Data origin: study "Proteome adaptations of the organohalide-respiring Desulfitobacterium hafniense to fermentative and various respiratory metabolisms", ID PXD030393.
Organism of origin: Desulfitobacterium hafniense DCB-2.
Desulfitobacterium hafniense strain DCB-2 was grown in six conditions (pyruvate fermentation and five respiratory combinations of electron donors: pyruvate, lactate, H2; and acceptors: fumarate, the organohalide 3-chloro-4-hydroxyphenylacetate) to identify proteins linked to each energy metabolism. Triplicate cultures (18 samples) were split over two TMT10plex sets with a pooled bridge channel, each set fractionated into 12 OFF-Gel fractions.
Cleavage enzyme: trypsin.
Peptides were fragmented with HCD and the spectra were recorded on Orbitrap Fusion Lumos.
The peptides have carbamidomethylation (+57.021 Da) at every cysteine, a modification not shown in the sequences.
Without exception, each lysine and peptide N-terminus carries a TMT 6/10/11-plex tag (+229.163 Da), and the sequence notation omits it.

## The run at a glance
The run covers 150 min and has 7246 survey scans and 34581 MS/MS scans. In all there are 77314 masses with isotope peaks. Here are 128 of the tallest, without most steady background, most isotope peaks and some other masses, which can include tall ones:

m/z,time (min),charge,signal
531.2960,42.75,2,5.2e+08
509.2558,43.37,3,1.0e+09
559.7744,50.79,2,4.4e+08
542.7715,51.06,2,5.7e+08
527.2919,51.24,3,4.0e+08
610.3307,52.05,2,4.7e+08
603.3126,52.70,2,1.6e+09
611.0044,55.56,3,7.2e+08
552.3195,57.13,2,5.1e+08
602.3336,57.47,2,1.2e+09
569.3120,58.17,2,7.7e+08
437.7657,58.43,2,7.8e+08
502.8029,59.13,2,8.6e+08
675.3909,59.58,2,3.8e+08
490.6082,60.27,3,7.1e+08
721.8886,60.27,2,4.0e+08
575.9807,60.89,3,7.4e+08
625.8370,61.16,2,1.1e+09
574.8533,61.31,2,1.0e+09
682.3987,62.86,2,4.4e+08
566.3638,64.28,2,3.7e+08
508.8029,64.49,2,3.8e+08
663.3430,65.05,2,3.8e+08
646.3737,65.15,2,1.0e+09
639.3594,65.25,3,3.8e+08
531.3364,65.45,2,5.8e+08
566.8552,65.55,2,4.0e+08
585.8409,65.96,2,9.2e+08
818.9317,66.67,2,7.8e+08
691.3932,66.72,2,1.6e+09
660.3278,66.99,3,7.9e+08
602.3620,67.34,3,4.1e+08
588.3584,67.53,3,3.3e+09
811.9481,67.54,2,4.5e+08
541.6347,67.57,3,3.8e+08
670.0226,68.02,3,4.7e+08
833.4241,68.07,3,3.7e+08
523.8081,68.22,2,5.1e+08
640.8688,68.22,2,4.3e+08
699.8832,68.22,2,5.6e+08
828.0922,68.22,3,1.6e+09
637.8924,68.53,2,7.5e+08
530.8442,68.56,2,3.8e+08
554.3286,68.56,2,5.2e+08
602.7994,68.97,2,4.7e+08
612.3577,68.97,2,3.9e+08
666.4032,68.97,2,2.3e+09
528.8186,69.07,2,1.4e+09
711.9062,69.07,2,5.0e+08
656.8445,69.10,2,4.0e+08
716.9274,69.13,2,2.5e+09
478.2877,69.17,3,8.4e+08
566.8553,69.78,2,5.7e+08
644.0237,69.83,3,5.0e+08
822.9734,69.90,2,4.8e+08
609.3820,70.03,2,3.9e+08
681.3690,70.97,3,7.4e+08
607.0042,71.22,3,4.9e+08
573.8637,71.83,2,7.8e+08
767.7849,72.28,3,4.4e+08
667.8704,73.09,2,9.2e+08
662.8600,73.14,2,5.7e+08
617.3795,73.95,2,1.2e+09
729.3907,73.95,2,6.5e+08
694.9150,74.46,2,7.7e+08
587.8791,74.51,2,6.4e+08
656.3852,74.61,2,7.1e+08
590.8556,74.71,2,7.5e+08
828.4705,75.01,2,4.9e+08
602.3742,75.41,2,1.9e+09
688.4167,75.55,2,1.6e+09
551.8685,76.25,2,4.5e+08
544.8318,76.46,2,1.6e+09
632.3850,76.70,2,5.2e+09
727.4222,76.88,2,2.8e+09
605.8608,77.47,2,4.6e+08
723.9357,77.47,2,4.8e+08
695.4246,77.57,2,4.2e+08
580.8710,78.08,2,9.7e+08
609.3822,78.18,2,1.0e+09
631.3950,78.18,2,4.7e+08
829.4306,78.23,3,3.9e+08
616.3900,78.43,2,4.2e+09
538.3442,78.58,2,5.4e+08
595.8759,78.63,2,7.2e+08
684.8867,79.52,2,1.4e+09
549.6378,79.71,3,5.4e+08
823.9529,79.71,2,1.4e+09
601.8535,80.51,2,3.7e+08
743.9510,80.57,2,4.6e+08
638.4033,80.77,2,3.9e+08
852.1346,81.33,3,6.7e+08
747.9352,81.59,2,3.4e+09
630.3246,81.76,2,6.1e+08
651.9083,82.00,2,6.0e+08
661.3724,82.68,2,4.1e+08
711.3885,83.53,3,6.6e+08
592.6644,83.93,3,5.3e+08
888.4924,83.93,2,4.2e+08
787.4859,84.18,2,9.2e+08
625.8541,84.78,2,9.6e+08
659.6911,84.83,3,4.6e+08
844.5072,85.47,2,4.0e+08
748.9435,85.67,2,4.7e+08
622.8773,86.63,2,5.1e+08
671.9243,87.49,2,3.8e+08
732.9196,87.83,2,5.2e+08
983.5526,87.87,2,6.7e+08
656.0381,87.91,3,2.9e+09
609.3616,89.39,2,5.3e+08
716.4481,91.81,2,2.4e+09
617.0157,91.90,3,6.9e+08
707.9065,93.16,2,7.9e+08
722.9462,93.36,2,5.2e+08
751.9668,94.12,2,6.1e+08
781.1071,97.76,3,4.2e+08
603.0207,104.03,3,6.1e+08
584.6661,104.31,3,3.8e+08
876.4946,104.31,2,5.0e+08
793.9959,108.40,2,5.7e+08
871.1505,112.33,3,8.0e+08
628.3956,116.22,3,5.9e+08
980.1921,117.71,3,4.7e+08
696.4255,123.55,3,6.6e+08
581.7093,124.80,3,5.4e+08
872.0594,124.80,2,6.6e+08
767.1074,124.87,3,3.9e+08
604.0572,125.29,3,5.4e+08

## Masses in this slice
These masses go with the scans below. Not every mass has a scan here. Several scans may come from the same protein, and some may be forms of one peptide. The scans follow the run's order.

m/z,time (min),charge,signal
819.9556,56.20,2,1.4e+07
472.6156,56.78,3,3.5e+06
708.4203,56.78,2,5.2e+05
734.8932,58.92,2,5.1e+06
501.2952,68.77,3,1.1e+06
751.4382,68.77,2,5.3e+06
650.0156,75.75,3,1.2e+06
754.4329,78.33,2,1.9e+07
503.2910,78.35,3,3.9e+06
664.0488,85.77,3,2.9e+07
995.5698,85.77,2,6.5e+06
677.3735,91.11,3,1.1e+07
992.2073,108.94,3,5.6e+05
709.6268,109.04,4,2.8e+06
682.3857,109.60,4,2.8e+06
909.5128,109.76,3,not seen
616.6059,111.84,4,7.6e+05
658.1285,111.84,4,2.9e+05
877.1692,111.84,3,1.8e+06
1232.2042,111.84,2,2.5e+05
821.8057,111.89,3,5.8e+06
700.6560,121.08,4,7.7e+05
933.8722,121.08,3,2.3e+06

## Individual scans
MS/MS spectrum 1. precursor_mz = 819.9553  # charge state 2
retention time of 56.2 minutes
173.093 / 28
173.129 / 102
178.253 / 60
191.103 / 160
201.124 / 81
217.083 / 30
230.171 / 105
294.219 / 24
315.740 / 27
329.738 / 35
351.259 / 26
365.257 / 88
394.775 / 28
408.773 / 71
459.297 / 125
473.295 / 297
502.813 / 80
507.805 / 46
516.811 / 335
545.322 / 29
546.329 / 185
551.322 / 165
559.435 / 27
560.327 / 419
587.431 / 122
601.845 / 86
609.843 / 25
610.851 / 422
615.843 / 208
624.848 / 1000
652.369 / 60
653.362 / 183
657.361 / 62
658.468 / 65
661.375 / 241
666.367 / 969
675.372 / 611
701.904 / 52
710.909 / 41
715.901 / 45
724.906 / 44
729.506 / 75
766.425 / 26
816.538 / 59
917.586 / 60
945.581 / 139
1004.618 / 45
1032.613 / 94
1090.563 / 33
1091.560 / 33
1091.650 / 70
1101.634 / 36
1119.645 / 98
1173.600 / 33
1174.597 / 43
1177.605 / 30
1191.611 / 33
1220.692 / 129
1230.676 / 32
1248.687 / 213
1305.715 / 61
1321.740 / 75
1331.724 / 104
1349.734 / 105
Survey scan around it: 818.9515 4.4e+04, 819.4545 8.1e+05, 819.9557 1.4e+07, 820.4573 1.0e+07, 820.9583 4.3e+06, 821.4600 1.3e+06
Assignment: KAASESSETVTA
Estimated confidence: 0.99
From: Acriflavin resistance protein (Dhaf_4520, B8FWM3)
Fragment annotation:
173.093 / 28 y2-H2O+
173.129 / 102 int TV-CO
178.253 / 60 ?
191.103 / 160 y2+
201.124 / 81 int TV
217.083 / 30 int SE
230.171 / 105 intact tag
294.219 / 24 ?
315.740 / 27 ?
329.738 / 35 ?
351.259 / 26 ?
365.257 / 88 ?
394.775 / 28 ?
408.773 / 71 ?
459.297 / 125 ?
473.295 / 297 ?
502.813 / 80 ?
507.805 / 46 b6-H2O++
516.811 / 335 b6++
545.322 / 29 ?
546.329 / 185 ?
551.322 / 165 b7-H2O++
559.435 / 27 a1+
560.327 / 419 b7++
587.431 / 122 b1+
601.845 / 86 ?
609.843 / 25 ?
610.851 / 422 ?
615.843 / 208 b8-H2O++
624.848 / 1000 b8++
652.369 / 60 ?
653.362 / 183 ?
657.361 / 62 ?
658.468 / 65 b2+
661.375 / 241 ?
666.367 / 969 b9-H2O++
675.372 / 611 b9++
701.904 / 52 ?
710.909 / 41 ?
715.901 / 45 b10-H2O++
724.906 / 44 b10++
729.506 / 75 b3+
766.425 / 26 b11-H2O++
816.538 / 59 b4+
917.586 / 60 a5+
945.581 / 139 b5+
1004.618 / 45 a6+
1032.613 / 94 b6+
1090.563 / 33 ?
1091.560 / 33 ?
1091.650 / 70 a7+
1101.634 / 36 b7-H2O+
1119.645 / 98 b7+
1173.600 / 33 ?
1174.597 / 43 ?
1177.605 / 30 ?
1191.611 / 33 ?
1220.692 / 129 a8+
1230.676 / 32 b8-H2O+
1248.687 / 213 b8+
1305.715 / 61 ?
1321.740 / 75 a9+
1331.724 / 104 b9-H2O+
1349.734 / 105 b9+

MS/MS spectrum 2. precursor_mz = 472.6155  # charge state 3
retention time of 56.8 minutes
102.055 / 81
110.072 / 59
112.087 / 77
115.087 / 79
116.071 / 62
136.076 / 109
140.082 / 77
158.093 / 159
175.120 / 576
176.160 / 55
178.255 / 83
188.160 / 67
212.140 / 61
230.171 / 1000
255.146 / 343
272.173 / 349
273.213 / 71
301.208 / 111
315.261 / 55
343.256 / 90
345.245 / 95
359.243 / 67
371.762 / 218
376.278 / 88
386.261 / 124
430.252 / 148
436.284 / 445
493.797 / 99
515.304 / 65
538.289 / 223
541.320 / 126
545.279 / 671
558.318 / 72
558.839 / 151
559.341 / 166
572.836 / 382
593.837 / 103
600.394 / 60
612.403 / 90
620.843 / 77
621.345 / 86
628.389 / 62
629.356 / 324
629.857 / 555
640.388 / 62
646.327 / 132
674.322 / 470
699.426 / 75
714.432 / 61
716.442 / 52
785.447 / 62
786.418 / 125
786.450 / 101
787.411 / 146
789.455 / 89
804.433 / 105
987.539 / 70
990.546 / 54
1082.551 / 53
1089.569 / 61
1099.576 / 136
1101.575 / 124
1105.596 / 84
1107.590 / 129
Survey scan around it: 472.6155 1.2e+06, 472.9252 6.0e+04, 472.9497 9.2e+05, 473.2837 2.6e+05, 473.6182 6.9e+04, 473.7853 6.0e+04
Assignment: AEDEIKPR
Estimated confidence: 0.99
From: Acriflavin resistance protein (Dhaf_4520, B8FWM3)
Fragment annotation:
102.055 / 81 imm(E)
110.072 / 59 ?
112.087 / 77 imm(R-NH3)
115.087 / 79 ?
116.071 / 62 ?
136.076 / 109 ?
140.082 / 77 ?
158.093 / 159 y1-NH3+
175.120 / 576 y1+
176.160 / 55 ?
178.255 / 83 ?
188.160 / 67 ?
212.140 / 61 ?
230.171 / 1000 intact tag
255.146 / 343 y2-NH3+
272.173 / 349 y2+
273.213 / 71 a1+
301.208 / 111 b1+
315.261 / 55 ?
343.256 / 90 ?
345.245 / 95 ?
359.243 / 67 ?
371.762 / 218 y4++
376.278 / 88 ?
386.261 / 124 ?
430.252 / 148 b2+
436.284 / 445 y5++
493.797 / 99 y6++
515.304 / 65 ?
538.289 / 223 ?
541.320 / 126 ?
545.279 / 671 b3+
558.318 / 72 y7++
558.839 / 151 ?
559.341 / 166 ?
572.836 / 382 b6++
593.837 / 103 ?
600.394 / 60 int EIK
612.403 / 90 y3-NH3+
620.843 / 77 ?
621.345 / 86 ?
628.389 / 62 ?
629.356 / 324 ?
629.857 / 555 ?
640.388 / 62 ?
646.327 / 132 a4+
674.322 / 470 b4+
699.426 / 75 ?
714.432 / 61 ?
716.442 / 52 ?
785.447 / 62 ?
786.418 / 125 ?
786.450 / 101 ?
787.411 / 146 b5+
789.455 / 89 ?
804.433 / 105 ?
987.539 / 70 ?
990.546 / 54 ?
1082.551 / 53 ?
1089.569 / 61 ?
1099.576 / 136 ?
1101.575 / 124 ?
1105.596 / 84 ?
1107.590 / 129 ?

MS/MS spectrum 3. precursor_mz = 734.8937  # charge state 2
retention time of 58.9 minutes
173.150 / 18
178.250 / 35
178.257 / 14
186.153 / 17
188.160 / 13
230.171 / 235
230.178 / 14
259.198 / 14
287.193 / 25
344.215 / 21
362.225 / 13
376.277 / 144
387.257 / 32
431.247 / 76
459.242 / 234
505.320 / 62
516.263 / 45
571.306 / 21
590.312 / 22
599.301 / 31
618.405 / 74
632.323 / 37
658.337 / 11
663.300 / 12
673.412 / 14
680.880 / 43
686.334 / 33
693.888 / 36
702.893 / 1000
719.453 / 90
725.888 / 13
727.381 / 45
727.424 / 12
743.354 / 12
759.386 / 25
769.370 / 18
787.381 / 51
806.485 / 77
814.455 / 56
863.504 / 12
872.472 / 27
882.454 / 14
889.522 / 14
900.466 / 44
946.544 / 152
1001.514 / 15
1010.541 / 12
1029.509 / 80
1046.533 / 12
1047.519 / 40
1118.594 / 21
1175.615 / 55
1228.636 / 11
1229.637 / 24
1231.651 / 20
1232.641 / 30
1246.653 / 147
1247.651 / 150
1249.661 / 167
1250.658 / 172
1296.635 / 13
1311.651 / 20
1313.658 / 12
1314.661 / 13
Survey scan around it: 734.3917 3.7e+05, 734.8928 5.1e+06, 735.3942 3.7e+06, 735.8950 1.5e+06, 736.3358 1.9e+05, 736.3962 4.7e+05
Assignment: GGDGM[+15.9949]STLEK
Estimated confidence: 0.99
From: Ectoine/hydroxyectoine ABC transporter solute-binding protein (Dhaf_0746, B8FW24)
Fragment annotation:
173.150 / 18 ?
178.250 / 35 ?
178.257 / 14 ?
186.153 / 17 ?
188.160 / 13 ?
230.171 / 235 intact tag
230.178 / 14 ?
259.198 / 14 a1+
287.193 / 25 b1+
344.215 / 21 b2+
362.225 / 13 ?
376.277 / 144 y1+
387.257 / 32 ?
431.247 / 76 a3+
459.242 / 234 b3+
505.320 / 62 y2+
516.263 / 45 b4+
571.306 / 21 ?
590.312 / 22 ?
599.301 / 31 b5-CH4SO+
618.405 / 74 y3+
632.323 / 37 ?
658.337 / 11 ?
663.300 / 12 b5+
673.412 / 14 ?
680.880 / 43 ?
686.334 / 33 b6-CH4SO+
693.888 / 36 ?
702.893 / 1000 prec-CH4SO++
719.453 / 90 y4+
725.888 / 13 prec-H2O++
727.381 / 45 ?
727.424 / 12 ?
743.354 / 12 ?
759.386 / 25 ?
769.370 / 18 ?
787.381 / 51 b7-CH4SO+
806.485 / 77 y5+
814.455 / 56 ?
863.504 / 12 ?
872.472 / 27 ?
882.454 / 14 ?
889.522 / 14 y6-CH4SO+
900.466 / 44 b8-CH4SO+
946.544 / 152 y7-CH4SO+
1001.514 / 15 ?
1010.541 / 12 y7+
1029.509 / 80 b9-CH4SO+
1046.533 / 12 ?
1047.519 / 40 ?
1118.594 / 21 y9-CH4SO+
1175.615 / 55 ?
1228.636 / 11 ?
1229.637 / 24 ?
1231.651 / 20 ?
1232.641 / 30 ?
1246.653 / 147 ?
1247.651 / 150 ?
1249.661 / 167 ?
1250.658 / 172 ?
1296.635 / 13 ?
1311.651 / 20 ?
1313.658 / 12 ?
1314.661 / 13 ?

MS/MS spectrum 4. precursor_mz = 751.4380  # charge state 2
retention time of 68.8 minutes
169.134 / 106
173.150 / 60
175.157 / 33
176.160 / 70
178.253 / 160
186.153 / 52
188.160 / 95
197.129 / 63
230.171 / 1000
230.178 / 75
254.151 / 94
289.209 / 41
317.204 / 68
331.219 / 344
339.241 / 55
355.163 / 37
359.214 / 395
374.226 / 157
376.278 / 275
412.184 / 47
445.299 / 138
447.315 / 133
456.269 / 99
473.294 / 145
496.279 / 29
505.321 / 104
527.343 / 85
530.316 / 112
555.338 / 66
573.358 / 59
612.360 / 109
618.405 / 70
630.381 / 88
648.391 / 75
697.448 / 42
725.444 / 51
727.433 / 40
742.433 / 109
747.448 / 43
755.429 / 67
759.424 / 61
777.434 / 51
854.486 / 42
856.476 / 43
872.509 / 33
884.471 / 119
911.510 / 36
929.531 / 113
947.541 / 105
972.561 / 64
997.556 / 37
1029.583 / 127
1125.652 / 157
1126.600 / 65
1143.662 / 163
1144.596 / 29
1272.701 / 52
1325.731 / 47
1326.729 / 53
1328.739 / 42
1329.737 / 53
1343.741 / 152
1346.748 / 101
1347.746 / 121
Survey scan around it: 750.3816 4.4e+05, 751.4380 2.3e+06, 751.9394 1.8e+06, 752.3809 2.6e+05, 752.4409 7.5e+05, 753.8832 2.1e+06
Assignment: SGVGPQEIEK
Estimated confidence: 0.99
From: Acriflavin resistance protein (Dhaf_4520, B8FWM3)
Fragment annotation:
169.134 / 106 ?
173.150 / 60 ?
175.157 / 33 ?
176.160 / 70 ?
178.253 / 160 ?
186.153 / 52 ?
188.160 / 95 ?
197.129 / 63 ?
230.171 / 1000 intact tag
230.178 / 75 ?
254.151 / 94 int VGP
289.209 / 41 a1+
317.204 / 68 b1+
331.219 / 344 ?
339.241 / 55 ?
355.163 / 37 int PQE
359.214 / 395 ?
374.226 / 157 b2+
376.278 / 275 y1+
412.184 / 47 int GPQE
445.299 / 138 a3+
447.315 / 133 ?
456.269 / 99 ?
473.294 / 145 b3+
496.279 / 29 ?
505.321 / 104 y2+
527.343 / 85 ?
530.316 / 112 b4+
555.338 / 66 ?
573.358 / 59 ?
612.360 / 109 ?
618.405 / 70 y3+
630.381 / 88 ?
648.391 / 75 ?
697.448 / 42 ?
725.444 / 51 ?
727.433 / 40 a6+
742.433 / 109 prec-H2O++
747.448 / 43 y4+
755.429 / 67 b6+
759.424 / 61 ?
777.434 / 51 ?
854.486 / 42 ?
856.476 / 43 a7+
872.509 / 33 ?
884.471 / 119 b7+
911.510 / 36 ?
929.531 / 113 ?
947.541 / 105 ?
972.561 / 64 y6+
997.556 / 37 b8+
1029.583 / 127 y7+
1125.652 / 157 ?
1126.600 / 65 b9+
1143.662 / 163 ?
1144.596 / 29 ?
1272.701 / 52 ?
1325.731 / 47 ?
1326.729 / 53 ?
1328.739 / 42 ?
1329.737 / 53 ?
1343.741 / 152 ?
1346.748 / 101 ?
1347.746 / 121 ?

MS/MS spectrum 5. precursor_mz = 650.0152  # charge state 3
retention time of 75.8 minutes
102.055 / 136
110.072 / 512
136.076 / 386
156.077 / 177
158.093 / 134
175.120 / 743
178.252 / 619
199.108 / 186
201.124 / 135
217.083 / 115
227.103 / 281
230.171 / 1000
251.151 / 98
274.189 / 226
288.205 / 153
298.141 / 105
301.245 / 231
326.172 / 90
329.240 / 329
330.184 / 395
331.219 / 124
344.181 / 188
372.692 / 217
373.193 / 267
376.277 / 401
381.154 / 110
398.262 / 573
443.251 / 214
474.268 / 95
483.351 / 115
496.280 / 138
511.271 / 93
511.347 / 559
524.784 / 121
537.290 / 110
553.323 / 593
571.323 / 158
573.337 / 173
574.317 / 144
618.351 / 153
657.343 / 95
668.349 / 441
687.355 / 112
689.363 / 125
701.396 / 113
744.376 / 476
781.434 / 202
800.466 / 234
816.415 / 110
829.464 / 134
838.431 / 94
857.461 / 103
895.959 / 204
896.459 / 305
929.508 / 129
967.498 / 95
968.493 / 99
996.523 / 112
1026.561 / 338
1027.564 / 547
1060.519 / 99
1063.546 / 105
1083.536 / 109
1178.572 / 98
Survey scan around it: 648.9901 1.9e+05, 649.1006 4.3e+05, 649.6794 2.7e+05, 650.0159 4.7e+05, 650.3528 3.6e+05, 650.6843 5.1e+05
Assignment: TSM[+15.9949]GEGIPEVQVAIDR selected as M+1
Estimated confidence: 0.85
Lower-ranked matches: anything else (confidence 0.15)
From: Acriflavin resistance protein (Dhaf_4520, B8FWM3)
Fragment annotation:
102.055 / 136 imm(E)
110.072 / 512 ?
136.076 / 386 ?
156.077 / 177 ?
158.093 / 134 y1-NH3+
175.120 / 743 y1+
178.252 / 619 ?
199.108 / 186 ?
201.124 / 135 ?
217.083 / 115 ?
227.103 / 281 ?
230.171 / 1000 intact tag
251.151 / 98 ?
274.189 / 226 ?
288.205 / 153 ?
298.141 / 105 ?
301.245 / 231 ?
326.172 / 90 ?
329.240 / 329 ?
330.184 / 395 ?
331.219 / 124 b1+
344.181 / 188 ?
372.692 / 217 ?
373.193 / 267 ?
376.277 / 401 ?
381.154 / 110 ?
398.262 / 573 ?
443.251 / 214 ?
474.268 / 95 y4+
483.351 / 115 ?
496.280 / 138 ?
511.271 / 93 ?
511.347 / 559 ?
524.784 / 121 ?
537.290 / 110 a3+
553.323 / 593 ?
571.323 / 158 ?
573.337 / 173 y5+
574.317 / 144 ?
618.351 / 153 ?
657.343 / 95 ?
668.349 / 441 ?
687.355 / 112 b5-CH4SO+
689.363 / 125 ?
701.396 / 113 y6+
744.376 / 476 b6-CH4SO+
781.434 / 202 ?
800.466 / 234 y7+
816.415 / 110 ?
829.464 / 134 ?
838.431 / 94 ?
857.461 / 103 b7-CH4SO+
895.959 / 204 ?
896.459 / 305 ?
929.508 / 129 y8+
967.498 / 95 ?
968.493 / 99 ?
996.523 / 112 ?
1026.561 / 338 y9+
1027.564 / 547 y9+ 13C
1060.519 / 99 ?
1063.546 / 105 ?
1083.536 / 109 ?
1178.572 / 98 ?

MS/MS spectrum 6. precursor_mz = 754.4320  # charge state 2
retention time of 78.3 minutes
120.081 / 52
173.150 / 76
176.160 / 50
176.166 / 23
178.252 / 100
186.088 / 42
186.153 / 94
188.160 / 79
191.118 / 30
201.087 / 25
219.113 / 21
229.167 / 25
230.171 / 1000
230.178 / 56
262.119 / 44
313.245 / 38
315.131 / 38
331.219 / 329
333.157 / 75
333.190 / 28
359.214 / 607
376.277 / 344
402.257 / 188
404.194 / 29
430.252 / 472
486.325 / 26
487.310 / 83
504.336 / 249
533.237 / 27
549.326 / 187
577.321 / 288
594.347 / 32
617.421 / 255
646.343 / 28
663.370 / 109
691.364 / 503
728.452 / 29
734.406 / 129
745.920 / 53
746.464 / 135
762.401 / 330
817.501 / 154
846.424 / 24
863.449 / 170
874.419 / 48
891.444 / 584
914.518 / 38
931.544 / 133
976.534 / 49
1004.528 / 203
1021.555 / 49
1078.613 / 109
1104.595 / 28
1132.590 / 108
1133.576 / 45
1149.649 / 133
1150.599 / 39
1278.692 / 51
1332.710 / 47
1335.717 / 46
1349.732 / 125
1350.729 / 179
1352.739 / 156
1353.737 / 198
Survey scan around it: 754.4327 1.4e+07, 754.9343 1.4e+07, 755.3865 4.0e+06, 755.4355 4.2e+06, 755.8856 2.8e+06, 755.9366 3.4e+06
Assignment: EAFNAELQK
Estimated confidence: 0.99
From: Ectoine/hydroxyectoine ABC transporter solute-binding protein (Dhaf_0746, B8FW24)
Fragment annotation:
120.081 / 52 imm(F)
173.150 / 76 ?
176.160 / 50 ?
176.166 / 23 ?
178.252 / 100 ?
186.088 / 42 int NA
186.153 / 94 ?
188.160 / 79 ?
191.118 / 30 int AF-CO
201.087 / 25 int AE
219.113 / 21 int AF
229.167 / 25 ?
230.171 / 1000 intact tag
230.178 / 56 ?
262.119 / 44 int FN
313.245 / 38 ?
315.131 / 38 int NAE
331.219 / 329 a1+
333.157 / 75 int AFN
333.190 / 28 ?
359.214 / 607 b1+
376.277 / 344 y1+
402.257 / 188 a2+
404.194 / 29 int AFNA
430.252 / 472 b2+
486.325 / 26 y2-H2O+
487.310 / 83 y2-NH3+
504.336 / 249 y2+
533.237 / 27 ?
549.326 / 187 a3+
577.321 / 288 b3+
594.347 / 32 ?
617.421 / 255 y3+
646.343 / 28 ?
663.370 / 109 a4+
691.364 / 503 b4+
728.452 / 29 y4-H2O+
734.406 / 129 a5+
745.920 / 53 prec-NH3++
746.464 / 135 y4+
762.401 / 330 b5+
817.501 / 154 y5+
846.424 / 24 ?
863.449 / 170 a6+
874.419 / 48 b6-NH3+
891.444 / 584 b6+
914.518 / 38 y6-NH3+
931.544 / 133 y6+
976.534 / 49 a7+
1004.528 / 203 b7+
1021.555 / 49 ?
1078.613 / 109 y7+
1104.595 / 28 a8+
1132.590 / 108 b8+
1133.576 / 45 ?
1149.649 / 133 y8+
1150.599 / 39 ?
1278.692 / 51 ?
1332.710 / 47 ?
1335.717 / 46 ?
1349.732 / 125 ?
1350.729 / 179 ?
1352.739 / 156 ?
1353.737 / 198 ?

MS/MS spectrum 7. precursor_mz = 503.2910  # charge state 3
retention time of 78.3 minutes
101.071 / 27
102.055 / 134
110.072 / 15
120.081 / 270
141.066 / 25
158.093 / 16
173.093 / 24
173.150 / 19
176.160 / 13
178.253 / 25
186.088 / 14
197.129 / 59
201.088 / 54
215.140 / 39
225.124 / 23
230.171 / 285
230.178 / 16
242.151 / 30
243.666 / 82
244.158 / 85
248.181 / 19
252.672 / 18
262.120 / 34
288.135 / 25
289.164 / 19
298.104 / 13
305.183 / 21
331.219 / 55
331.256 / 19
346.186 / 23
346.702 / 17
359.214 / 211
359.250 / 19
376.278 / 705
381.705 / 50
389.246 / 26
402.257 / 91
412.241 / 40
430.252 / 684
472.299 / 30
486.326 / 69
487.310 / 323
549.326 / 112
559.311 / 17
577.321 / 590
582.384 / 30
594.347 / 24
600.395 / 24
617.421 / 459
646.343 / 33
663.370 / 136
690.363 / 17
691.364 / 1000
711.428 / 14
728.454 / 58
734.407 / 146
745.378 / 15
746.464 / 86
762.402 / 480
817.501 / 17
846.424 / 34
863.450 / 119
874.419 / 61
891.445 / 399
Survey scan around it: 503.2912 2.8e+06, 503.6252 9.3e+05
Same neutral mass as scan 6, at another charge and at about the same time. Shared peaks include scan 6's b3+, b4+, b5+, b6+, y1+, y3+, y4+ and y5+.
Assignment: EAFNAELQK
Estimated confidence: 0.99
From: Ectoine/hydroxyectoine ABC transporter solute-binding protein (Dhaf_0746, B8FW24)
Fragment annotation:
101.071 / 27 imm(Q)
102.055 / 134 imm(E)
110.072 / 15 ?
120.081 / 270 imm(F)
141.066 / 25 ?
158.093 / 16 int NA-CO
173.093 / 24 int AE-CO
173.150 / 19 ?
176.160 / 13 ?
178.253 / 25 ?
186.088 / 14 int NA
197.129 / 59 ?
201.088 / 54 int AE
215.140 / 39 ?
225.124 / 23 ?
230.171 / 285 intact tag
230.178 / 16 ?
242.151 / 30 int LQ
243.666 / 82 ?
244.158 / 85 y2-NH3++
248.181 / 19 ?
252.672 / 18 y2++
262.120 / 34 int FN
288.135 / 25 ?
289.164 / 19 ?
298.104 / 13 ?
305.183 / 21 ?
331.219 / 55 a1+
331.256 / 19 ?
346.186 / 23 ?
346.702 / 17 ?
359.214 / 211 b1+
359.250 / 19 y1-NH3+
376.278 / 705 y1+
381.705 / 50 ?
389.246 / 26 ?
402.257 / 91 a2+
412.241 / 40 b2-H2O+
430.252 / 684 b2+
472.299 / 30 ?
486.326 / 69 y2-H2O+
487.310 / 323 y2-NH3+
549.326 / 112 a3+
559.311 / 17 b3-H2O+
577.321 / 590 b3+
582.384 / 30 ?
594.347 / 24 ?
600.395 / 24 y3-NH3+
617.421 / 459 y3+
646.343 / 33 ?
663.370 / 136 a4+
690.363 / 17 ?
691.364 / 1000 b4+
711.428 / 14 ?
728.454 / 58 y4-H2O+
734.407 / 146 a5+
745.378 / 15 b5-NH3+
746.464 / 86 y4+
762.402 / 480 b5+
817.501 / 17 y5+
846.424 / 34 ?
863.450 / 119 a6+
874.419 / 61 b6-NH3+
891.445 / 399 b6+

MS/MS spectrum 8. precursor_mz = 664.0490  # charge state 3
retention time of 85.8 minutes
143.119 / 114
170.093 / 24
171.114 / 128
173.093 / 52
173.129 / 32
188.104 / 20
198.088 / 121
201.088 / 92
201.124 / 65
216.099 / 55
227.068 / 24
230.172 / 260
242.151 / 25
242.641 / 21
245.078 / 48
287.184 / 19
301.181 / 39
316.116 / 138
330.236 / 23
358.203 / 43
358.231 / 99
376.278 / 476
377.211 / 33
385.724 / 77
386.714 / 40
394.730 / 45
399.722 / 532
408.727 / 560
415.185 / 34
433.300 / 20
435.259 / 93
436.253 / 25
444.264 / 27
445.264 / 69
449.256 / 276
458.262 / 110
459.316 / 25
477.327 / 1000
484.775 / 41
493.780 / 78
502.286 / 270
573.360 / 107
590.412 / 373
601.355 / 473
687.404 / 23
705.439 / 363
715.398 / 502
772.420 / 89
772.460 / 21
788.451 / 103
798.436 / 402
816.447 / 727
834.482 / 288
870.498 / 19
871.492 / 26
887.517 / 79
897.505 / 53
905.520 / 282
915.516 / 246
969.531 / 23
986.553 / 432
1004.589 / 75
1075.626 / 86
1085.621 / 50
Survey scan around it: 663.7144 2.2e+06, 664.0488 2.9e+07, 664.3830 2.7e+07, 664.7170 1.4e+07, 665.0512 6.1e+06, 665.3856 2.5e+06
Assignment: QSGVNTVAVAEDITK
Estimated confidence: 0.99
From: Acriflavin resistance protein (Dhaf_4520, B8FWM3)
Fragment annotation:
143.119 / 114 int VA-CO
170.093 / 24 ?
171.114 / 128 int VA
173.093 / 52 int AE-CO
173.129 / 32 int TV-CO
188.104 / 20 int NT-CO
198.088 / 121 int NT-H2O
201.088 / 92 int AE
201.124 / 65 int TV
216.099 / 55 int NT
227.068 / 24 int ED-H2O
230.172 / 260 intact tag
242.151 / 25 int AVA
242.641 / 21 ?
245.078 / 48 int ED
287.184 / 19 ?
301.181 / 39 ?
316.116 / 138 int AED
330.236 / 23 a1+
358.203 / 43 ?
358.231 / 99 b1+
376.278 / 476 y1+
377.211 / 33 ?
385.724 / 77 ?
386.714 / 40 ?
394.730 / 45 ?
399.722 / 532 ?
408.727 / 560 ?
415.185 / 34 int VAED
433.300 / 20 ?
435.259 / 93 ?
436.253 / 25 ?
444.264 / 27 ?
445.264 / 69 b2+
449.256 / 276 ?
458.262 / 110 ?
459.316 / 25 y2-H2O+
477.327 / 1000 y2+
484.775 / 41 ?
493.780 / 78 ?
502.286 / 270 b3+
573.360 / 107 a4+
590.412 / 373 y3+
601.355 / 473 b4+
687.404 / 23 a5+
705.439 / 363 y4+
715.398 / 502 b5+
772.420 / 89 ?
772.460 / 21 ?
788.451 / 103 a6+
798.436 / 402 b6-H2O+
816.447 / 727 b6+
834.482 / 288 y5+
870.498 / 19 ?
871.492 / 26 ?
887.517 / 79 y6-H2O+
897.505 / 53 b7-H2O+
905.520 / 282 y6+
915.516 / 246 b7+
969.531 / 23 b8-NH3+
986.553 / 432 b8+
1004.589 / 75 y7+
1075.626 / 86 y8+
1085.621 / 50 b9+

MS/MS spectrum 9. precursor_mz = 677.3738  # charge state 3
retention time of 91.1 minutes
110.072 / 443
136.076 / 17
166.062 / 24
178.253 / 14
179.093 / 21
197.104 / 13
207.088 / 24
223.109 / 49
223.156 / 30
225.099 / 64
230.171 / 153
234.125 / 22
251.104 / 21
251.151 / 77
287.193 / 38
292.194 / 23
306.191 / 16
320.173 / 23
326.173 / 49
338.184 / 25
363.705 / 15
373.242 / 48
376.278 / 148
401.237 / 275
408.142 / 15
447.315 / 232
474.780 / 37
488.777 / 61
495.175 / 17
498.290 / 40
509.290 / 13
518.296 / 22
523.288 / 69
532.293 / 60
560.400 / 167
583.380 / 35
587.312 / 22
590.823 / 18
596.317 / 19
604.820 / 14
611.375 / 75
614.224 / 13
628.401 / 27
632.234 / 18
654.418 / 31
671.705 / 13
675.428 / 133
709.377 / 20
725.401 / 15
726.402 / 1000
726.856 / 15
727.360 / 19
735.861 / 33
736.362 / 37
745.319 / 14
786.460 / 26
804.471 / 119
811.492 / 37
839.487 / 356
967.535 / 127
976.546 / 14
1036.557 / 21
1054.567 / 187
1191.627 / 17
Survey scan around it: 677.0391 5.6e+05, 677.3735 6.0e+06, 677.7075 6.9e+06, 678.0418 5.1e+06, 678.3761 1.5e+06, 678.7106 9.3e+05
Assignment: GNPLDLHSYEDIAK
Estimated confidence: 0.99
From: Ectoine/hydroxyectoine ABC transporter solute-binding protein (Dhaf_0746, B8FW24)
Fragment annotation:
110.072 / 443 imm(H)
136.076 / 17 imm(Y)
166.062 / 24 ?
178.253 / 14 ?
179.093 / 21 ?
197.104 / 13 int HS-CO
207.088 / 24 int HS-H2O
223.109 / 49 int SY-CO
223.156 / 30 int LH-CO
225.099 / 64 int HS
230.171 / 153 intact tag
234.125 / 22 ?
251.104 / 21 int SY
251.151 / 77 int LH
287.193 / 38 b1+
292.194 / 23 ?
306.191 / 16 ?
320.173 / 23 int LHS-H2O
326.173 / 49 int PLD
338.184 / 25 int LHS
363.705 / 15 ?
373.242 / 48 a2+
376.278 / 148 y1+
401.237 / 275 b2+
408.142 / 15 int YED
447.315 / 232 y2+
474.780 / 37 ?
488.777 / 61 b7++
495.175 / 17 int SYED
498.290 / 40 b3+
509.290 / 13 ?
518.296 / 22 ?
523.288 / 69 b8-H2O++
532.293 / 60 b8++
560.400 / 167 y3+
583.380 / 35 a4+
587.312 / 22 y8-H2O++
590.823 / 18 ?
596.317 / 19 y8++
604.820 / 14 b9-H2O++
611.375 / 75 b4+
614.224 / 13 ?
628.401 / 27 ?
632.234 / 18 ?
654.418 / 31 ?
671.705 / 13 prec-NH3+++
675.428 / 133 y4+
709.377 / 20 b5-NH3+
725.401 / 15 ?
726.402 / 1000 b5+
726.856 / 15 b11-H2O++
727.360 / 19 b11-H2O++ 13C
735.861 / 33 b11++
736.362 / 37 b11++ 13C
745.319 / 14 ?
786.460 / 26 y5-H2O+
804.471 / 119 y5+
811.492 / 37 a6+
839.487 / 356 b6+
967.535 / 127 y6+
976.546 / 14 b7+
1036.557 / 21 y7-H2O+
1054.567 / 187 y7+
1191.627 / 17 y8+

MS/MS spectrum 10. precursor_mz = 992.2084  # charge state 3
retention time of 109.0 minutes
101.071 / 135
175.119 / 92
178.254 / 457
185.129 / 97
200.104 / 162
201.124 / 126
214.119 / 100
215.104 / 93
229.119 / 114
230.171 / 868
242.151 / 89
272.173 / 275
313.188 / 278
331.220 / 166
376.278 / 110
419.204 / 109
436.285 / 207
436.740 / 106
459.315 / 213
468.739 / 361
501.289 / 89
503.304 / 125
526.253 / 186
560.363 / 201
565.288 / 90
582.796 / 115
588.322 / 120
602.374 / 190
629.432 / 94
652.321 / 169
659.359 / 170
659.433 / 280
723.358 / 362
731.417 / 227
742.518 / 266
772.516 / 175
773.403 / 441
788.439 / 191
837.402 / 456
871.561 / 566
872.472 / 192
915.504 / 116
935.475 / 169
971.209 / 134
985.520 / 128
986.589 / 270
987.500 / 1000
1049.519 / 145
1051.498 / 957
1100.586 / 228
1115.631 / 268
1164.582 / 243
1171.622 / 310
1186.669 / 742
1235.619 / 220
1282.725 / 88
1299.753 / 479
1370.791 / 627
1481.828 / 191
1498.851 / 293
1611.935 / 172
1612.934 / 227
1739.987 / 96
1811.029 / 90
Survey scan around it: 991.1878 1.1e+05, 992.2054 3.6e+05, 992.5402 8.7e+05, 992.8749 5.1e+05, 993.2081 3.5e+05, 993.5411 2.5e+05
Against scan 2, the neutral mass is about 1558.78 Da heavier. Recurring here: that scan's y1+, y2+ and y5++.
Assignment: TM[+15.9949]SSANVDLAQLQALAEDEIKPR
Estimated confidence: 0.99
From: Acriflavin resistance protein (Dhaf_4520, B8FWM3)
Fragment annotation:
101.071 / 135 imm(Q)
175.119 / 92 y1+
178.254 / 457 ?
185.129 / 97 int LA
200.104 / 162 int AQ
201.124 / 126 int DL-CO
214.119 / 100 int NV
215.104 / 93 int VD
229.119 / 114 int DL
230.171 / 868 intact tag
242.151 / 89 int QL
272.173 / 275 y2+
313.188 / 278 int LAQ
331.220 / 166 b1+
376.278 / 110 ?
419.204 / 109 ?
436.285 / 207 y5++
436.740 / 106 ?
459.315 / 213 ?
468.739 / 361 ?
501.289 / 89 b3-CH4SO+
503.304 / 125 ?
526.253 / 186 ?
560.363 / 201 ?
565.288 / 90 b3+
582.796 / 115 ?
588.322 / 120 b4-CH4SO+
602.374 / 190 ?
629.432 / 94 y3+
652.321 / 169 b4+
659.359 / 170 b5-CH4SO+
659.433 / 280 ?
723.358 / 362 b5+
731.417 / 227 ?
742.518 / 266 y4+
772.516 / 175 ?
773.403 / 441 b6-CH4SO+
788.439 / 191 ?
837.402 / 456 b6+
871.561 / 566 y5+
872.472 / 192 b7-CH4SO+
915.504 / 116 ?
935.475 / 169 ?
971.209 / 134 ?
985.520 / 128 ?
986.589 / 270 y6+
987.500 / 1000 b8-CH4SO+
1049.519 / 145 ?
1051.498 / 957 b8+
1100.586 / 228 b9-CH4SO+
1115.631 / 268 y7+
1164.582 / 243 b9+
1171.622 / 310 b10-CH4SO+
1186.669 / 742 y8+
1235.619 / 220 b10+
1282.725 / 88 y9-NH3+
1299.753 / 479 y9+
1370.791 / 627 y10+
1481.828 / 191 y11-NH3+
1498.851 / 293 y11+
1611.935 / 172 y12+
1612.934 / 227 y12+ 13C
1739.987 / 96 y13+
1811.029 / 90 y14+

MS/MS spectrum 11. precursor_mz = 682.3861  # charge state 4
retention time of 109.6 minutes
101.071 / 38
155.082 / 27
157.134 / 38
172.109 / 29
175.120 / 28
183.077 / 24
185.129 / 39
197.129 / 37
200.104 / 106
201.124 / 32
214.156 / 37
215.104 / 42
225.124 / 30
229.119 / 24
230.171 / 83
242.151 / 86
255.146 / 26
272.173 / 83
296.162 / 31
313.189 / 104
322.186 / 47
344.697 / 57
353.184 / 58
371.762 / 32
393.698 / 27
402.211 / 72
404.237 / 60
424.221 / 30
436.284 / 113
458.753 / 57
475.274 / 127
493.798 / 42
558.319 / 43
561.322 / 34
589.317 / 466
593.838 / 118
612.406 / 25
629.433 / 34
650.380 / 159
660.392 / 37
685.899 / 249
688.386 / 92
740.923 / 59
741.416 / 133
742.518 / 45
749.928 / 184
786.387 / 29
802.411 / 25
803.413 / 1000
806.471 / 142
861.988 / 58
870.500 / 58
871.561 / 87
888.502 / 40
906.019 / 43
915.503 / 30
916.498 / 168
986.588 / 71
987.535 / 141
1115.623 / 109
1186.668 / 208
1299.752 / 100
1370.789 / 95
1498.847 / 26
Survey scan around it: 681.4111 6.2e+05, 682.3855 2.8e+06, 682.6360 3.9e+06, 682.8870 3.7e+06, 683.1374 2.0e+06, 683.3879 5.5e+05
Against scan 2, the neutral mass is about 1310.69 Da heavier. Recurring here: scan 2's y1+, y2+, y4++, y5++, y6++ and y7++.
Assignment: SSANVDLAQLQALAEDEIKPR
Estimated confidence: 0.99
From: Acriflavin resistance protein (Dhaf_4520, B8FWM3)
Fragment annotation:
101.071 / 38 imm(Q)
155.082 / 27 ?
157.134 / 38 int LA-CO
172.109 / 29 int AQ-CO
175.120 / 28 y1+
183.077 / 24 ?
185.129 / 39 int LA
197.129 / 37 ?
200.104 / 106 int AQ
201.124 / 32 int DL-CO
214.156 / 37 int QL-CO
215.104 / 42 int VD
225.124 / 30 ?
229.119 / 24 int DL
230.171 / 83 intact tag
242.151 / 86 int QL
255.146 / 26 y2-NH3+
272.173 / 83 y2+
296.162 / 31 ?
313.189 / 104 int LAQ
322.186 / 47 ?
344.697 / 57 ?
353.184 / 58 ?
371.762 / 32 y4++
393.698 / 27 ?
402.211 / 72 ?
404.237 / 60 b2+
424.221 / 30 ?
436.284 / 113 y5++
458.753 / 57 ?
475.274 / 127 b3+
493.798 / 42 y6++
558.319 / 43 y7++
561.322 / 34 a4+
589.317 / 466 b4+
593.838 / 118 y8++
612.406 / 25 y3-NH3+
629.433 / 34 y3+
650.380 / 159 y9++
660.392 / 37 a5+
685.899 / 249 y10++
688.386 / 92 b5+
740.923 / 59 y11-H2O++
741.416 / 133 y11-NH3++
742.518 / 45 y4+
749.928 / 184 y11++
786.387 / 29 b6-NH3+
802.411 / 25 ?
803.413 / 1000 b6+
806.471 / 142 y12++
861.988 / 58 y13-NH3++
870.500 / 58 y13++
871.561 / 87 y5+
888.502 / 40 a7+
906.019 / 43 y14++
915.503 / 30 ?
916.498 / 168 b7+
986.588 / 71 y6+
987.535 / 141 b8+
1115.623 / 109 y7+
1186.668 / 208 y8+
1299.752 / 100 y9+
1370.789 / 95 y10+
1498.847 / 26 y11+

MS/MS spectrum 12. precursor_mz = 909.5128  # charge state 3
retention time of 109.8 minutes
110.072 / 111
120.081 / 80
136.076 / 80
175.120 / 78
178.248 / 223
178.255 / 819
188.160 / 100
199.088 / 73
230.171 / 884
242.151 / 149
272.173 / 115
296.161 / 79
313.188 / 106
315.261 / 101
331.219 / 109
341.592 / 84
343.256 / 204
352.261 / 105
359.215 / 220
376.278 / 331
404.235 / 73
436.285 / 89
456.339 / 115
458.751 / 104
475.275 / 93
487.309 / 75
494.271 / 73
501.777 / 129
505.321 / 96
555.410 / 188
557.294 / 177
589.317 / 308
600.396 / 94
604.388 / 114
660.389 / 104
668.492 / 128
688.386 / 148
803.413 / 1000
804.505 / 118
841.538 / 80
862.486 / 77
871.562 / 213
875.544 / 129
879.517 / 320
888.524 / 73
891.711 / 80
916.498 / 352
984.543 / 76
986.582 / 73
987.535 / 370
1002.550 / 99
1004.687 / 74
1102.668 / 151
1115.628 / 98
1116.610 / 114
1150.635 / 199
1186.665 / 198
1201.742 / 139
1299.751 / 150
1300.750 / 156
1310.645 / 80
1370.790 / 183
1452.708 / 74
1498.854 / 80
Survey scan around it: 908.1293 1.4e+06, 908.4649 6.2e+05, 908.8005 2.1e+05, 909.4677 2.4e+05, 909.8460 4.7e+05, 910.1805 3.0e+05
The same neutral mass as scan 11, in a different charge state and at about the same time. Shared peaks include scan 11's y5+, y5++, y6+, y7+, y8+, y9+, y10+ and y11+.
Assignment: SSANVDLAQLQALAEDEIKPR
Estimated confidence: 0.99
From: Acriflavin resistance protein (Dhaf_4520, B8FWM3)
Fragment annotation:
110.072 / 111 ?
120.081 / 80 ?
136.076 / 80 ?
175.120 / 78 y1+
178.248 / 223 ?
178.255 / 819 ?
188.160 / 100 ?
199.088 / 73 ?
230.171 / 884 intact tag
242.151 / 149 ?
272.173 / 115 y2+
296.161 / 79 ?
313.188 / 106 int LAQ
315.261 / 101 ?
331.219 / 109 ?
341.592 / 84 ?
343.256 / 204 ?
352.261 / 105 ?
359.215 / 220 ?
376.278 / 331 ?
404.235 / 73 b2+
436.285 / 89 y5++
456.339 / 115 ?
458.751 / 104 ?
475.275 / 93 b3+
487.309 / 75 ?
494.271 / 73 ?
501.777 / 129 ?
505.321 / 96 ?
555.410 / 188 ?
557.294 / 177 ?
589.317 / 308 b4+
600.396 / 94 int EIK
604.388 / 114 ?
660.389 / 104 a5+
668.492 / 128 ?
688.386 / 148 b5+
803.413 / 1000 b6+
804.505 / 118 ?
841.538 / 80 ?
862.486 / 77 ?
871.562 / 213 y5+
875.544 / 129 ?
879.517 / 320 ?
888.524 / 73 ?
891.711 / 80 ?
916.498 / 352 b7+
984.543 / 76 ?
986.582 / 73 y6+
987.535 / 370 b8+
1002.550 / 99 ?
1004.687 / 74 ?
1102.668 / 151 ?
1115.628 / 98 y7+
1116.610 / 114 ?
1150.635 / 199 ?
1186.665 / 198 y8+
1201.742 / 139 ?
1299.751 / 150 y9+
1300.750 / 156 y9+ 13C
1310.645 / 80 ?
1370.790 / 183 y10+
1452.708 / 74 ?
1498.854 / 80 y11+

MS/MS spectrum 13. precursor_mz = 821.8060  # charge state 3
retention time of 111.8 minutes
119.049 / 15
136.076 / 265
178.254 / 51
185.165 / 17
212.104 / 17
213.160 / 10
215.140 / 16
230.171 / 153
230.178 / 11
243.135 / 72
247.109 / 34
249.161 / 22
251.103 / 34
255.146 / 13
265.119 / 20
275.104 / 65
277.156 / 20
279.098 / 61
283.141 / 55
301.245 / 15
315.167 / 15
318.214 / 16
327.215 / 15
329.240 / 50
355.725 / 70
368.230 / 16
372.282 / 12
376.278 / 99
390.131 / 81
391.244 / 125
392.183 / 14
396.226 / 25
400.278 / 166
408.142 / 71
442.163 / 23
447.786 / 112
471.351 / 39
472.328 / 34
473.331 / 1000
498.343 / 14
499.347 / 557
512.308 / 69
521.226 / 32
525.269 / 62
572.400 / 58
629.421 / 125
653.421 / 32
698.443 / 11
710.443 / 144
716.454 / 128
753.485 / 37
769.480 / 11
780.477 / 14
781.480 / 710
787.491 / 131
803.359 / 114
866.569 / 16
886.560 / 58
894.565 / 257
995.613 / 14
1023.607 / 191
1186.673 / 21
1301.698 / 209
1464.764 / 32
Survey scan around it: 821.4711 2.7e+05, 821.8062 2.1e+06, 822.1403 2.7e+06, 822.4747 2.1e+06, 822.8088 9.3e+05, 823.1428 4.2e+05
Assignment: VAVPGGAIEYDYLVASGVPK
Estimated confidence: 0.99
From: Ectoine/hydroxyectoine ABC transporter solute-binding protein (Dhaf_0746, B8FW24)
Fragment annotation:
119.049 / 15 ?
136.076 / 265 imm(Y)
178.254 / 51 ?
185.165 / 17 int LV-CO
212.104 / 17 int PGG
213.160 / 10 int LV
215.140 / 16 int IE-CO
230.171 / 153 intact tag
230.178 / 11 ?
243.135 / 72 int IE
247.109 / 34 ?
249.161 / 22 int YL-CO
251.103 / 34 int YD-CO
255.146 / 13 ?
265.119 / 20 ?
275.104 / 65 ?
277.156 / 20 int YL
279.098 / 61 int YD
283.141 / 55 int PGGA
301.245 / 15 a1+
315.167 / 15 int VASG
318.214 / 16 ?
327.215 / 15 ?
329.240 / 50 b1+
355.725 / 70 ?
368.230 / 16 ?
372.282 / 12 a2+
376.278 / 99 y1+
390.131 / 81 int EYD-H2O
391.244 / 125 ?
392.183 / 14 int DYL
396.226 / 25 int PGGAI
400.278 / 166 b2+
408.142 / 71 int EYD
442.163 / 23 int YDY
447.786 / 112 ?
471.351 / 39 a3+
472.328 / 34 ?
473.331 / 1000 y2+
498.343 / 14 ?
499.347 / 557 b3+
512.308 / 69 ?
521.226 / 32 int IEYD
525.269 / 62 int PGGAIE
572.400 / 58 y3+
629.421 / 125 y4+
653.421 / 32 b5+
698.443 / 11 y5-H2O+
710.443 / 144 b6+
716.454 / 128 y5+
753.485 / 37 a7+
769.480 / 11 y6-H2O+
780.477 / 14 ?
781.480 / 710 b7+
787.491 / 131 y6+
803.359 / 114 ?
866.569 / 16 a8+
886.560 / 58 y7+
894.565 / 257 b8+
995.613 / 14 a9+
1023.607 / 191 b9+
1186.673 / 21 b10+
1301.698 / 209 b11+
1464.764 / 32 b12+

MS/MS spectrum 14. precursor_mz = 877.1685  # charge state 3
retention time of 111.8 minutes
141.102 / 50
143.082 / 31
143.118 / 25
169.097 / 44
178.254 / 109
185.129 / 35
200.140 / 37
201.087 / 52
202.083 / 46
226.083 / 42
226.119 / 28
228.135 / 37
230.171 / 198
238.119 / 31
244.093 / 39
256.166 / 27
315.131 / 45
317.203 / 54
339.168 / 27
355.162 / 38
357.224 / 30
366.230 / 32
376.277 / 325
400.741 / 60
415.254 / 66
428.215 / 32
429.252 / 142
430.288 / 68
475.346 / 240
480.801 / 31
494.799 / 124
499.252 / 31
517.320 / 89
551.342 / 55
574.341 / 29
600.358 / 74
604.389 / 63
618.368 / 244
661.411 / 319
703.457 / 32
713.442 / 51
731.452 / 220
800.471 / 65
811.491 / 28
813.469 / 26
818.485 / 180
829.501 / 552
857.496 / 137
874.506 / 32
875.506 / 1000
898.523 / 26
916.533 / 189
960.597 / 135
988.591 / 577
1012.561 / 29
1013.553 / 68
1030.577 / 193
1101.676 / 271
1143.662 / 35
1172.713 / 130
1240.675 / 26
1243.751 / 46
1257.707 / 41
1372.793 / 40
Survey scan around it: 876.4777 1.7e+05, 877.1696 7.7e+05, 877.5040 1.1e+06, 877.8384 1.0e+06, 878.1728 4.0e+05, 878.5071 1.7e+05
Assignment: SISTLSGILAAENLNSPAGEVK
Estimated confidence: 0.99
From: Acriflavin resistance protein (Dhaf_4520, B8FWM3)
Fragment annotation:
141.102 / 50 int PA-CO
143.082 / 31 int AA
143.118 / 25 ?
169.097 / 44 int PA
178.254 / 109 ?
185.129 / 35 int LA
200.140 / 37 int NL-CO
201.087 / 52 int AE
202.083 / 46 int NS
226.083 / 42 int EN-H2O
226.119 / 28 int PAG
228.135 / 37 int NL
230.171 / 198 intact tag
238.119 / 31 ?
244.093 / 39 int EN
256.166 / 27 int LAA
315.131 / 45 int AEN
317.203 / 54 b1+
339.168 / 27 ?
355.162 / 38 int PAGE
357.224 / 30 ?
366.230 / 32 ?
376.277 / 325 y1+
400.741 / 60 ?
415.254 / 66 y6++
428.215 / 32 int AENL
429.252 / 142 ?
430.288 / 68 b2+
475.346 / 240 y2+
480.801 / 31 ?
494.799 / 124 ?
499.252 / 31 ?
517.320 / 89 b3+
551.342 / 55 ?
574.341 / 29 ?
600.358 / 74 b4-H2O+
604.389 / 63 y3+
618.368 / 244 b4+
661.411 / 319 y4+
703.457 / 32 a5+
713.442 / 51 b5-H2O+
731.452 / 220 b5+
800.471 / 65 b6-H2O+
811.491 / 28 y6-H2O+
813.469 / 26 ?
818.485 / 180 b6+
829.501 / 552 y6+
857.496 / 137 b7-H2O+
874.506 / 32 ?
875.506 / 1000 b7+
898.523 / 26 y7-H2O+
916.533 / 189 y7+
960.597 / 135 a8+
988.591 / 577 b8+
1012.561 / 29 y8-H2O+
1013.553 / 68 y8-NH3+
1030.577 / 193 y8+
1101.676 / 271 b9+
1143.662 / 35 y9+
1172.713 / 130 b10+
1240.675 / 26 y10-NH3+
1243.751 / 46 b11+
1257.707 / 41 y10+
1372.793 / 40 b12+

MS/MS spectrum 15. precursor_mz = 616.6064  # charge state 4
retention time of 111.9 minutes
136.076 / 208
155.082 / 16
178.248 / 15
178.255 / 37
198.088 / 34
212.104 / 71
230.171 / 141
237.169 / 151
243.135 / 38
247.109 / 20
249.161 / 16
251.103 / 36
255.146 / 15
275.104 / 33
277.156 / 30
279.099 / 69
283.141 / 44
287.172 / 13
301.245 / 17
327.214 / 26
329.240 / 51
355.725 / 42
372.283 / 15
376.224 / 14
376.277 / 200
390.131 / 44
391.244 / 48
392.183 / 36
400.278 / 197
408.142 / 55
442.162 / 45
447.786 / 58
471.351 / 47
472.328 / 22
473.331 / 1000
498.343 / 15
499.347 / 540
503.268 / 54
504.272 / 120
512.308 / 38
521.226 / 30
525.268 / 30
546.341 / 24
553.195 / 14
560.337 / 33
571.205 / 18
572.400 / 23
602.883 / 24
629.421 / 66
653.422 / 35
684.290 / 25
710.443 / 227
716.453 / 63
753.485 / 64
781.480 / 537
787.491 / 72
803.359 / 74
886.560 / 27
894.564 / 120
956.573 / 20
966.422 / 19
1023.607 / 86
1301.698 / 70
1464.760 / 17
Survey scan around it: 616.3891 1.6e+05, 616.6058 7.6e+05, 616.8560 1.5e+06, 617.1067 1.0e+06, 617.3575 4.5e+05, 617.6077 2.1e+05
Same neutral mass as scan 13, at another charge and at about the same time. Shared peaks include that scan's b12+, y1+, y2+, y3+, y4+, y5+, y6+ and y7+.
Assignment: VAVPGGAIEYDYLVASGVPK
Estimated confidence: 0.99
From: Ectoine/hydroxyectoine ABC transporter solute-binding protein (Dhaf_0746, B8FW24)
Fragment annotation:
136.076 / 208 imm(Y)
155.082 / 16 int PG
178.248 / 15 ?
178.255 / 37 ?
198.088 / 34 ?
212.104 / 71 int PGG
230.171 / 141 intact tag
237.169 / 151 y2++
243.135 / 38 int IE
247.109 / 20 ?
249.161 / 16 int YL-CO
251.103 / 36 int YD-CO
255.146 / 15 ?
275.104 / 33 ?
277.156 / 30 int YL
279.099 / 69 int YD
283.141 / 44 int PGGA
287.172 / 13 ?
301.245 / 17 a1+
327.214 / 26 ?
329.240 / 51 b1+
355.725 / 42 ?
372.283 / 15 a2+
376.224 / 14 int YLV
376.277 / 200 y1+
390.131 / 44 int EYD-H2O
391.244 / 48 ?
392.183 / 36 int DYL
400.278 / 197 b2+
408.142 / 55 int EYD
442.162 / 45 int YDY
447.786 / 58 ?
471.351 / 47 a3+
472.328 / 22 ?
473.331 / 1000 y2+
498.343 / 15 ?
499.347 / 540 b3+
503.268 / 54 ?
504.272 / 120 ?
512.308 / 38 ?
521.226 / 30 int IEYD
525.268 / 30 int PGGAIE
546.341 / 24 ?
553.195 / 14 ?
560.337 / 33 ?
571.205 / 18 int EYDY
572.400 / 23 y3+
602.883 / 24 ?
629.421 / 66 y4+
653.422 / 35 b5+
684.290 / 25 ?
710.443 / 227 b6+
716.453 / 63 y5+
753.485 / 64 a7+
781.480 / 537 b7+
787.491 / 72 y6+
803.359 / 74 ?
886.560 / 27 y7+
894.564 / 120 b8+
956.573 / 20 ?
966.422 / 19 ?
1023.607 / 86 b9+
1301.698 / 70 b11+
1464.760 / 17 b12+

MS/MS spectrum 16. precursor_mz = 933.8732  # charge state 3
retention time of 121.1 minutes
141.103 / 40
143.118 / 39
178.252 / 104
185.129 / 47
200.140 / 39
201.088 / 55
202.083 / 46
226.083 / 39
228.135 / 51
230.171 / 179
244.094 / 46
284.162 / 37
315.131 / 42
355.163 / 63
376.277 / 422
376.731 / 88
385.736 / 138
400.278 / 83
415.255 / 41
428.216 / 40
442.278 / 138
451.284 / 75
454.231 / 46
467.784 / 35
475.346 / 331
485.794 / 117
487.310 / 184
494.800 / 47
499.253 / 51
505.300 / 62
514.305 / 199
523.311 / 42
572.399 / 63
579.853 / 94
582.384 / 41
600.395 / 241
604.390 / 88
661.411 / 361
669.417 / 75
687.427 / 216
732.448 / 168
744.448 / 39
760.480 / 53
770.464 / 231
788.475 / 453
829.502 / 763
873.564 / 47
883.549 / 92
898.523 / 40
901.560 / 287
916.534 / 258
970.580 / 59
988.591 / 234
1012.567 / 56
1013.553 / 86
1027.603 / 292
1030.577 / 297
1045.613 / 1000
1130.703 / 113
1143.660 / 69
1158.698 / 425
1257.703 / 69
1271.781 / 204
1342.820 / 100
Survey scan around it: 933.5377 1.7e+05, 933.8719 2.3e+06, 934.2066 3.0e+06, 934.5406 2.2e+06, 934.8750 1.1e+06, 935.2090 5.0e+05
Compared with scan 14, the neutral mass is about 170.11 Da heavier. Recurring here: that scan's y3+, y4+, y6+, y6++, y7+, y8+, y9+ and y10+. Moved by the same mass: scan 14's b1+ to 487.31 (b3+ here), b2+ to 600.40 (b4+ here), b3+ to 687.43 (b5+ here), b4+ to 788.48 (b6+ here), b5+ to 901.56 (b7+ here).
Assignment: GLSISTLSGILAAENLNSPAGEVK
Estimated confidence: 0.99
From: Acriflavin resistance protein (Dhaf_4520, B8FWM3)
Fragment annotation:
141.103 / 40 ?
143.118 / 39 ?
178.252 / 104 ?
185.129 / 47 int LA
200.140 / 39 int NL-CO
201.088 / 55 int AE
202.083 / 46 int NS
226.083 / 39 int EN-H2O
228.135 / 51 int NL
230.171 / 179 intact tag
244.094 / 46 int EN
284.162 / 37 ?
315.131 / 42 int AEN
355.163 / 63 int PAGE
376.277 / 422 y1+
376.731 / 88 ?
385.736 / 138 ?
400.278 / 83 b2+
415.255 / 41 y6++
428.216 / 40 int AENL
442.278 / 138 ?
451.284 / 75 ?
454.231 / 46 int PAGEV
467.784 / 35 ?
475.346 / 331 y2+
485.794 / 117 ?
487.310 / 184 b3+
494.800 / 47 ?
499.253 / 51 ?
505.300 / 62 ?
514.305 / 199 ?
523.311 / 42 ?
572.399 / 63 a4+
579.853 / 94 ?
582.384 / 41 b4-H2O+
600.395 / 241 b4+
604.390 / 88 y3+
661.411 / 361 y4+
669.417 / 75 b5-H2O+
687.427 / 216 b5+
732.448 / 168 y5+
744.448 / 39 ?
760.480 / 53 a6+
770.464 / 231 b6-H2O+
788.475 / 453 b6+
829.502 / 763 y6+
873.564 / 47 a7+
883.549 / 92 b7-H2O+
898.523 / 40 y7-H2O+
901.560 / 287 b7+
916.534 / 258 y7+
970.580 / 59 b8-H2O+
988.591 / 234 b8+
1012.567 / 56 y8-H2O+
1013.553 / 86 y8-NH3+
1027.603 / 292 b9-H2O+
1030.577 / 297 y8+
1045.613 / 1000 b9+
1130.703 / 113 a10+
1143.660 / 69 y9+
1158.698 / 425 b10+
1257.703 / 69 y10+
1271.781 / 204 b11+
1342.820 / 100 b12+

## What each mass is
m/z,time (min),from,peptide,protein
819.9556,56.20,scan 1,KAASESSETVTA,Acriflavin resistance protein (B8FWM3)
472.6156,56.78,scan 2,AEDEIKPR,Acriflavin resistance protein (B8FWM3)
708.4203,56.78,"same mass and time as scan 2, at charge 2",AEDEIKPR,Acriflavin resistance protein (B8FWM3)
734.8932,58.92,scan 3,GGDGM[+15.9949]STLEK,Ectoine/hydroxyectoine ABC transporter solute-binding protein (B8FW24)
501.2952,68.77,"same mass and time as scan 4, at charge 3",SGVGPQEIEK,Acriflavin resistance protein (B8FWM3)
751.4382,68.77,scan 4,SGVGPQEIEK,Acriflavin resistance protein (B8FWM3)
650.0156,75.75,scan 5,TSM[+15.9949]GEGIPEVQVAIDR selected as M+1,Acriflavin resistance protein (B8FWM3)
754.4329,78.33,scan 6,EAFNAELQK,Ectoine/hydroxyectoine ABC transporter solute-binding protein (B8FW24)
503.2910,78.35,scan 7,EAFNAELQK,Ectoine/hydroxyectoine ABC transporter solute-binding protein (B8FW24)
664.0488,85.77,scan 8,QSGVNTVAVAEDITK,Acriflavin resistance protein (B8FWM3)
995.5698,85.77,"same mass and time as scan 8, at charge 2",QSGVNTVAVAEDITK,Acriflavin resistance protein (B8FWM3)
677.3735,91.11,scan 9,GNPLDLHSYEDIAK,Ectoine/hydroxyectoine ABC transporter solute-binding protein (B8FW24)
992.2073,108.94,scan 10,TM[+15.9949]SSANVDLAQLQALAEDEIKPR,Acriflavin resistance protein (B8FWM3)
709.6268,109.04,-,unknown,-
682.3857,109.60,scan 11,SSANVDLAQLQALAEDEIKPR,Acriflavin resistance protein (B8FWM3)
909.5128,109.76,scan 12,SSANVDLAQLQALAEDEIKPR,Acriflavin resistance protein (B8FWM3)
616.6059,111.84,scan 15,VAVPGGAIEYDYLVASGVPK,Ectoine/hydroxyectoine ABC transporter solute-binding protein (B8FW24)
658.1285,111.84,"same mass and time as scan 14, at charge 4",SISTLSGILAAENLNSPAGEVK,Acriflavin resistance protein (B8FWM3)
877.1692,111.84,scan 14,SISTLSGILAAENLNSPAGEVK,Acriflavin resistance protein (B8FWM3)
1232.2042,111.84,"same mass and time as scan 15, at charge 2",VAVPGGAIEYDYLVASGVPK,Ectoine/hydroxyectoine ABC transporter solute-binding protein (B8FW24)
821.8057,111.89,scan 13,VAVPGGAIEYDYLVASGVPK,Ectoine/hydroxyectoine ABC transporter solute-binding protein (B8FW24)
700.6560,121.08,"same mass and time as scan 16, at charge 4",GLSISTLSGILAAENLNSPAGEVK,Acriflavin resistance protein (B8FWM3)
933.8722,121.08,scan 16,GLSISTLSGILAAENLNSPAGEVK,Acriflavin resistance protein (B8FWM3)

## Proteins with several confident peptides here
- Scans 1, 2, 4, 5, 8, 10, 11, 12, 14 and 16: 9 peptides of Acriflavin resistance protein (Dhaf_4520, B8FWM3). These scans cover residues 52-61, 142-164, 197-220, 287-301, 707-722 and 1032-1043 of its 1043 residues.
- Scans 3, 6, 7, 9, 13 and 15: 4 peptides of Ectoine/hydroxyectoine ABC transporter solute-binding protein (Dhaf_0746, B8FW24). These scans cover residues 32-41, 141-154, 160-179 and 255-263 of its 295 residues.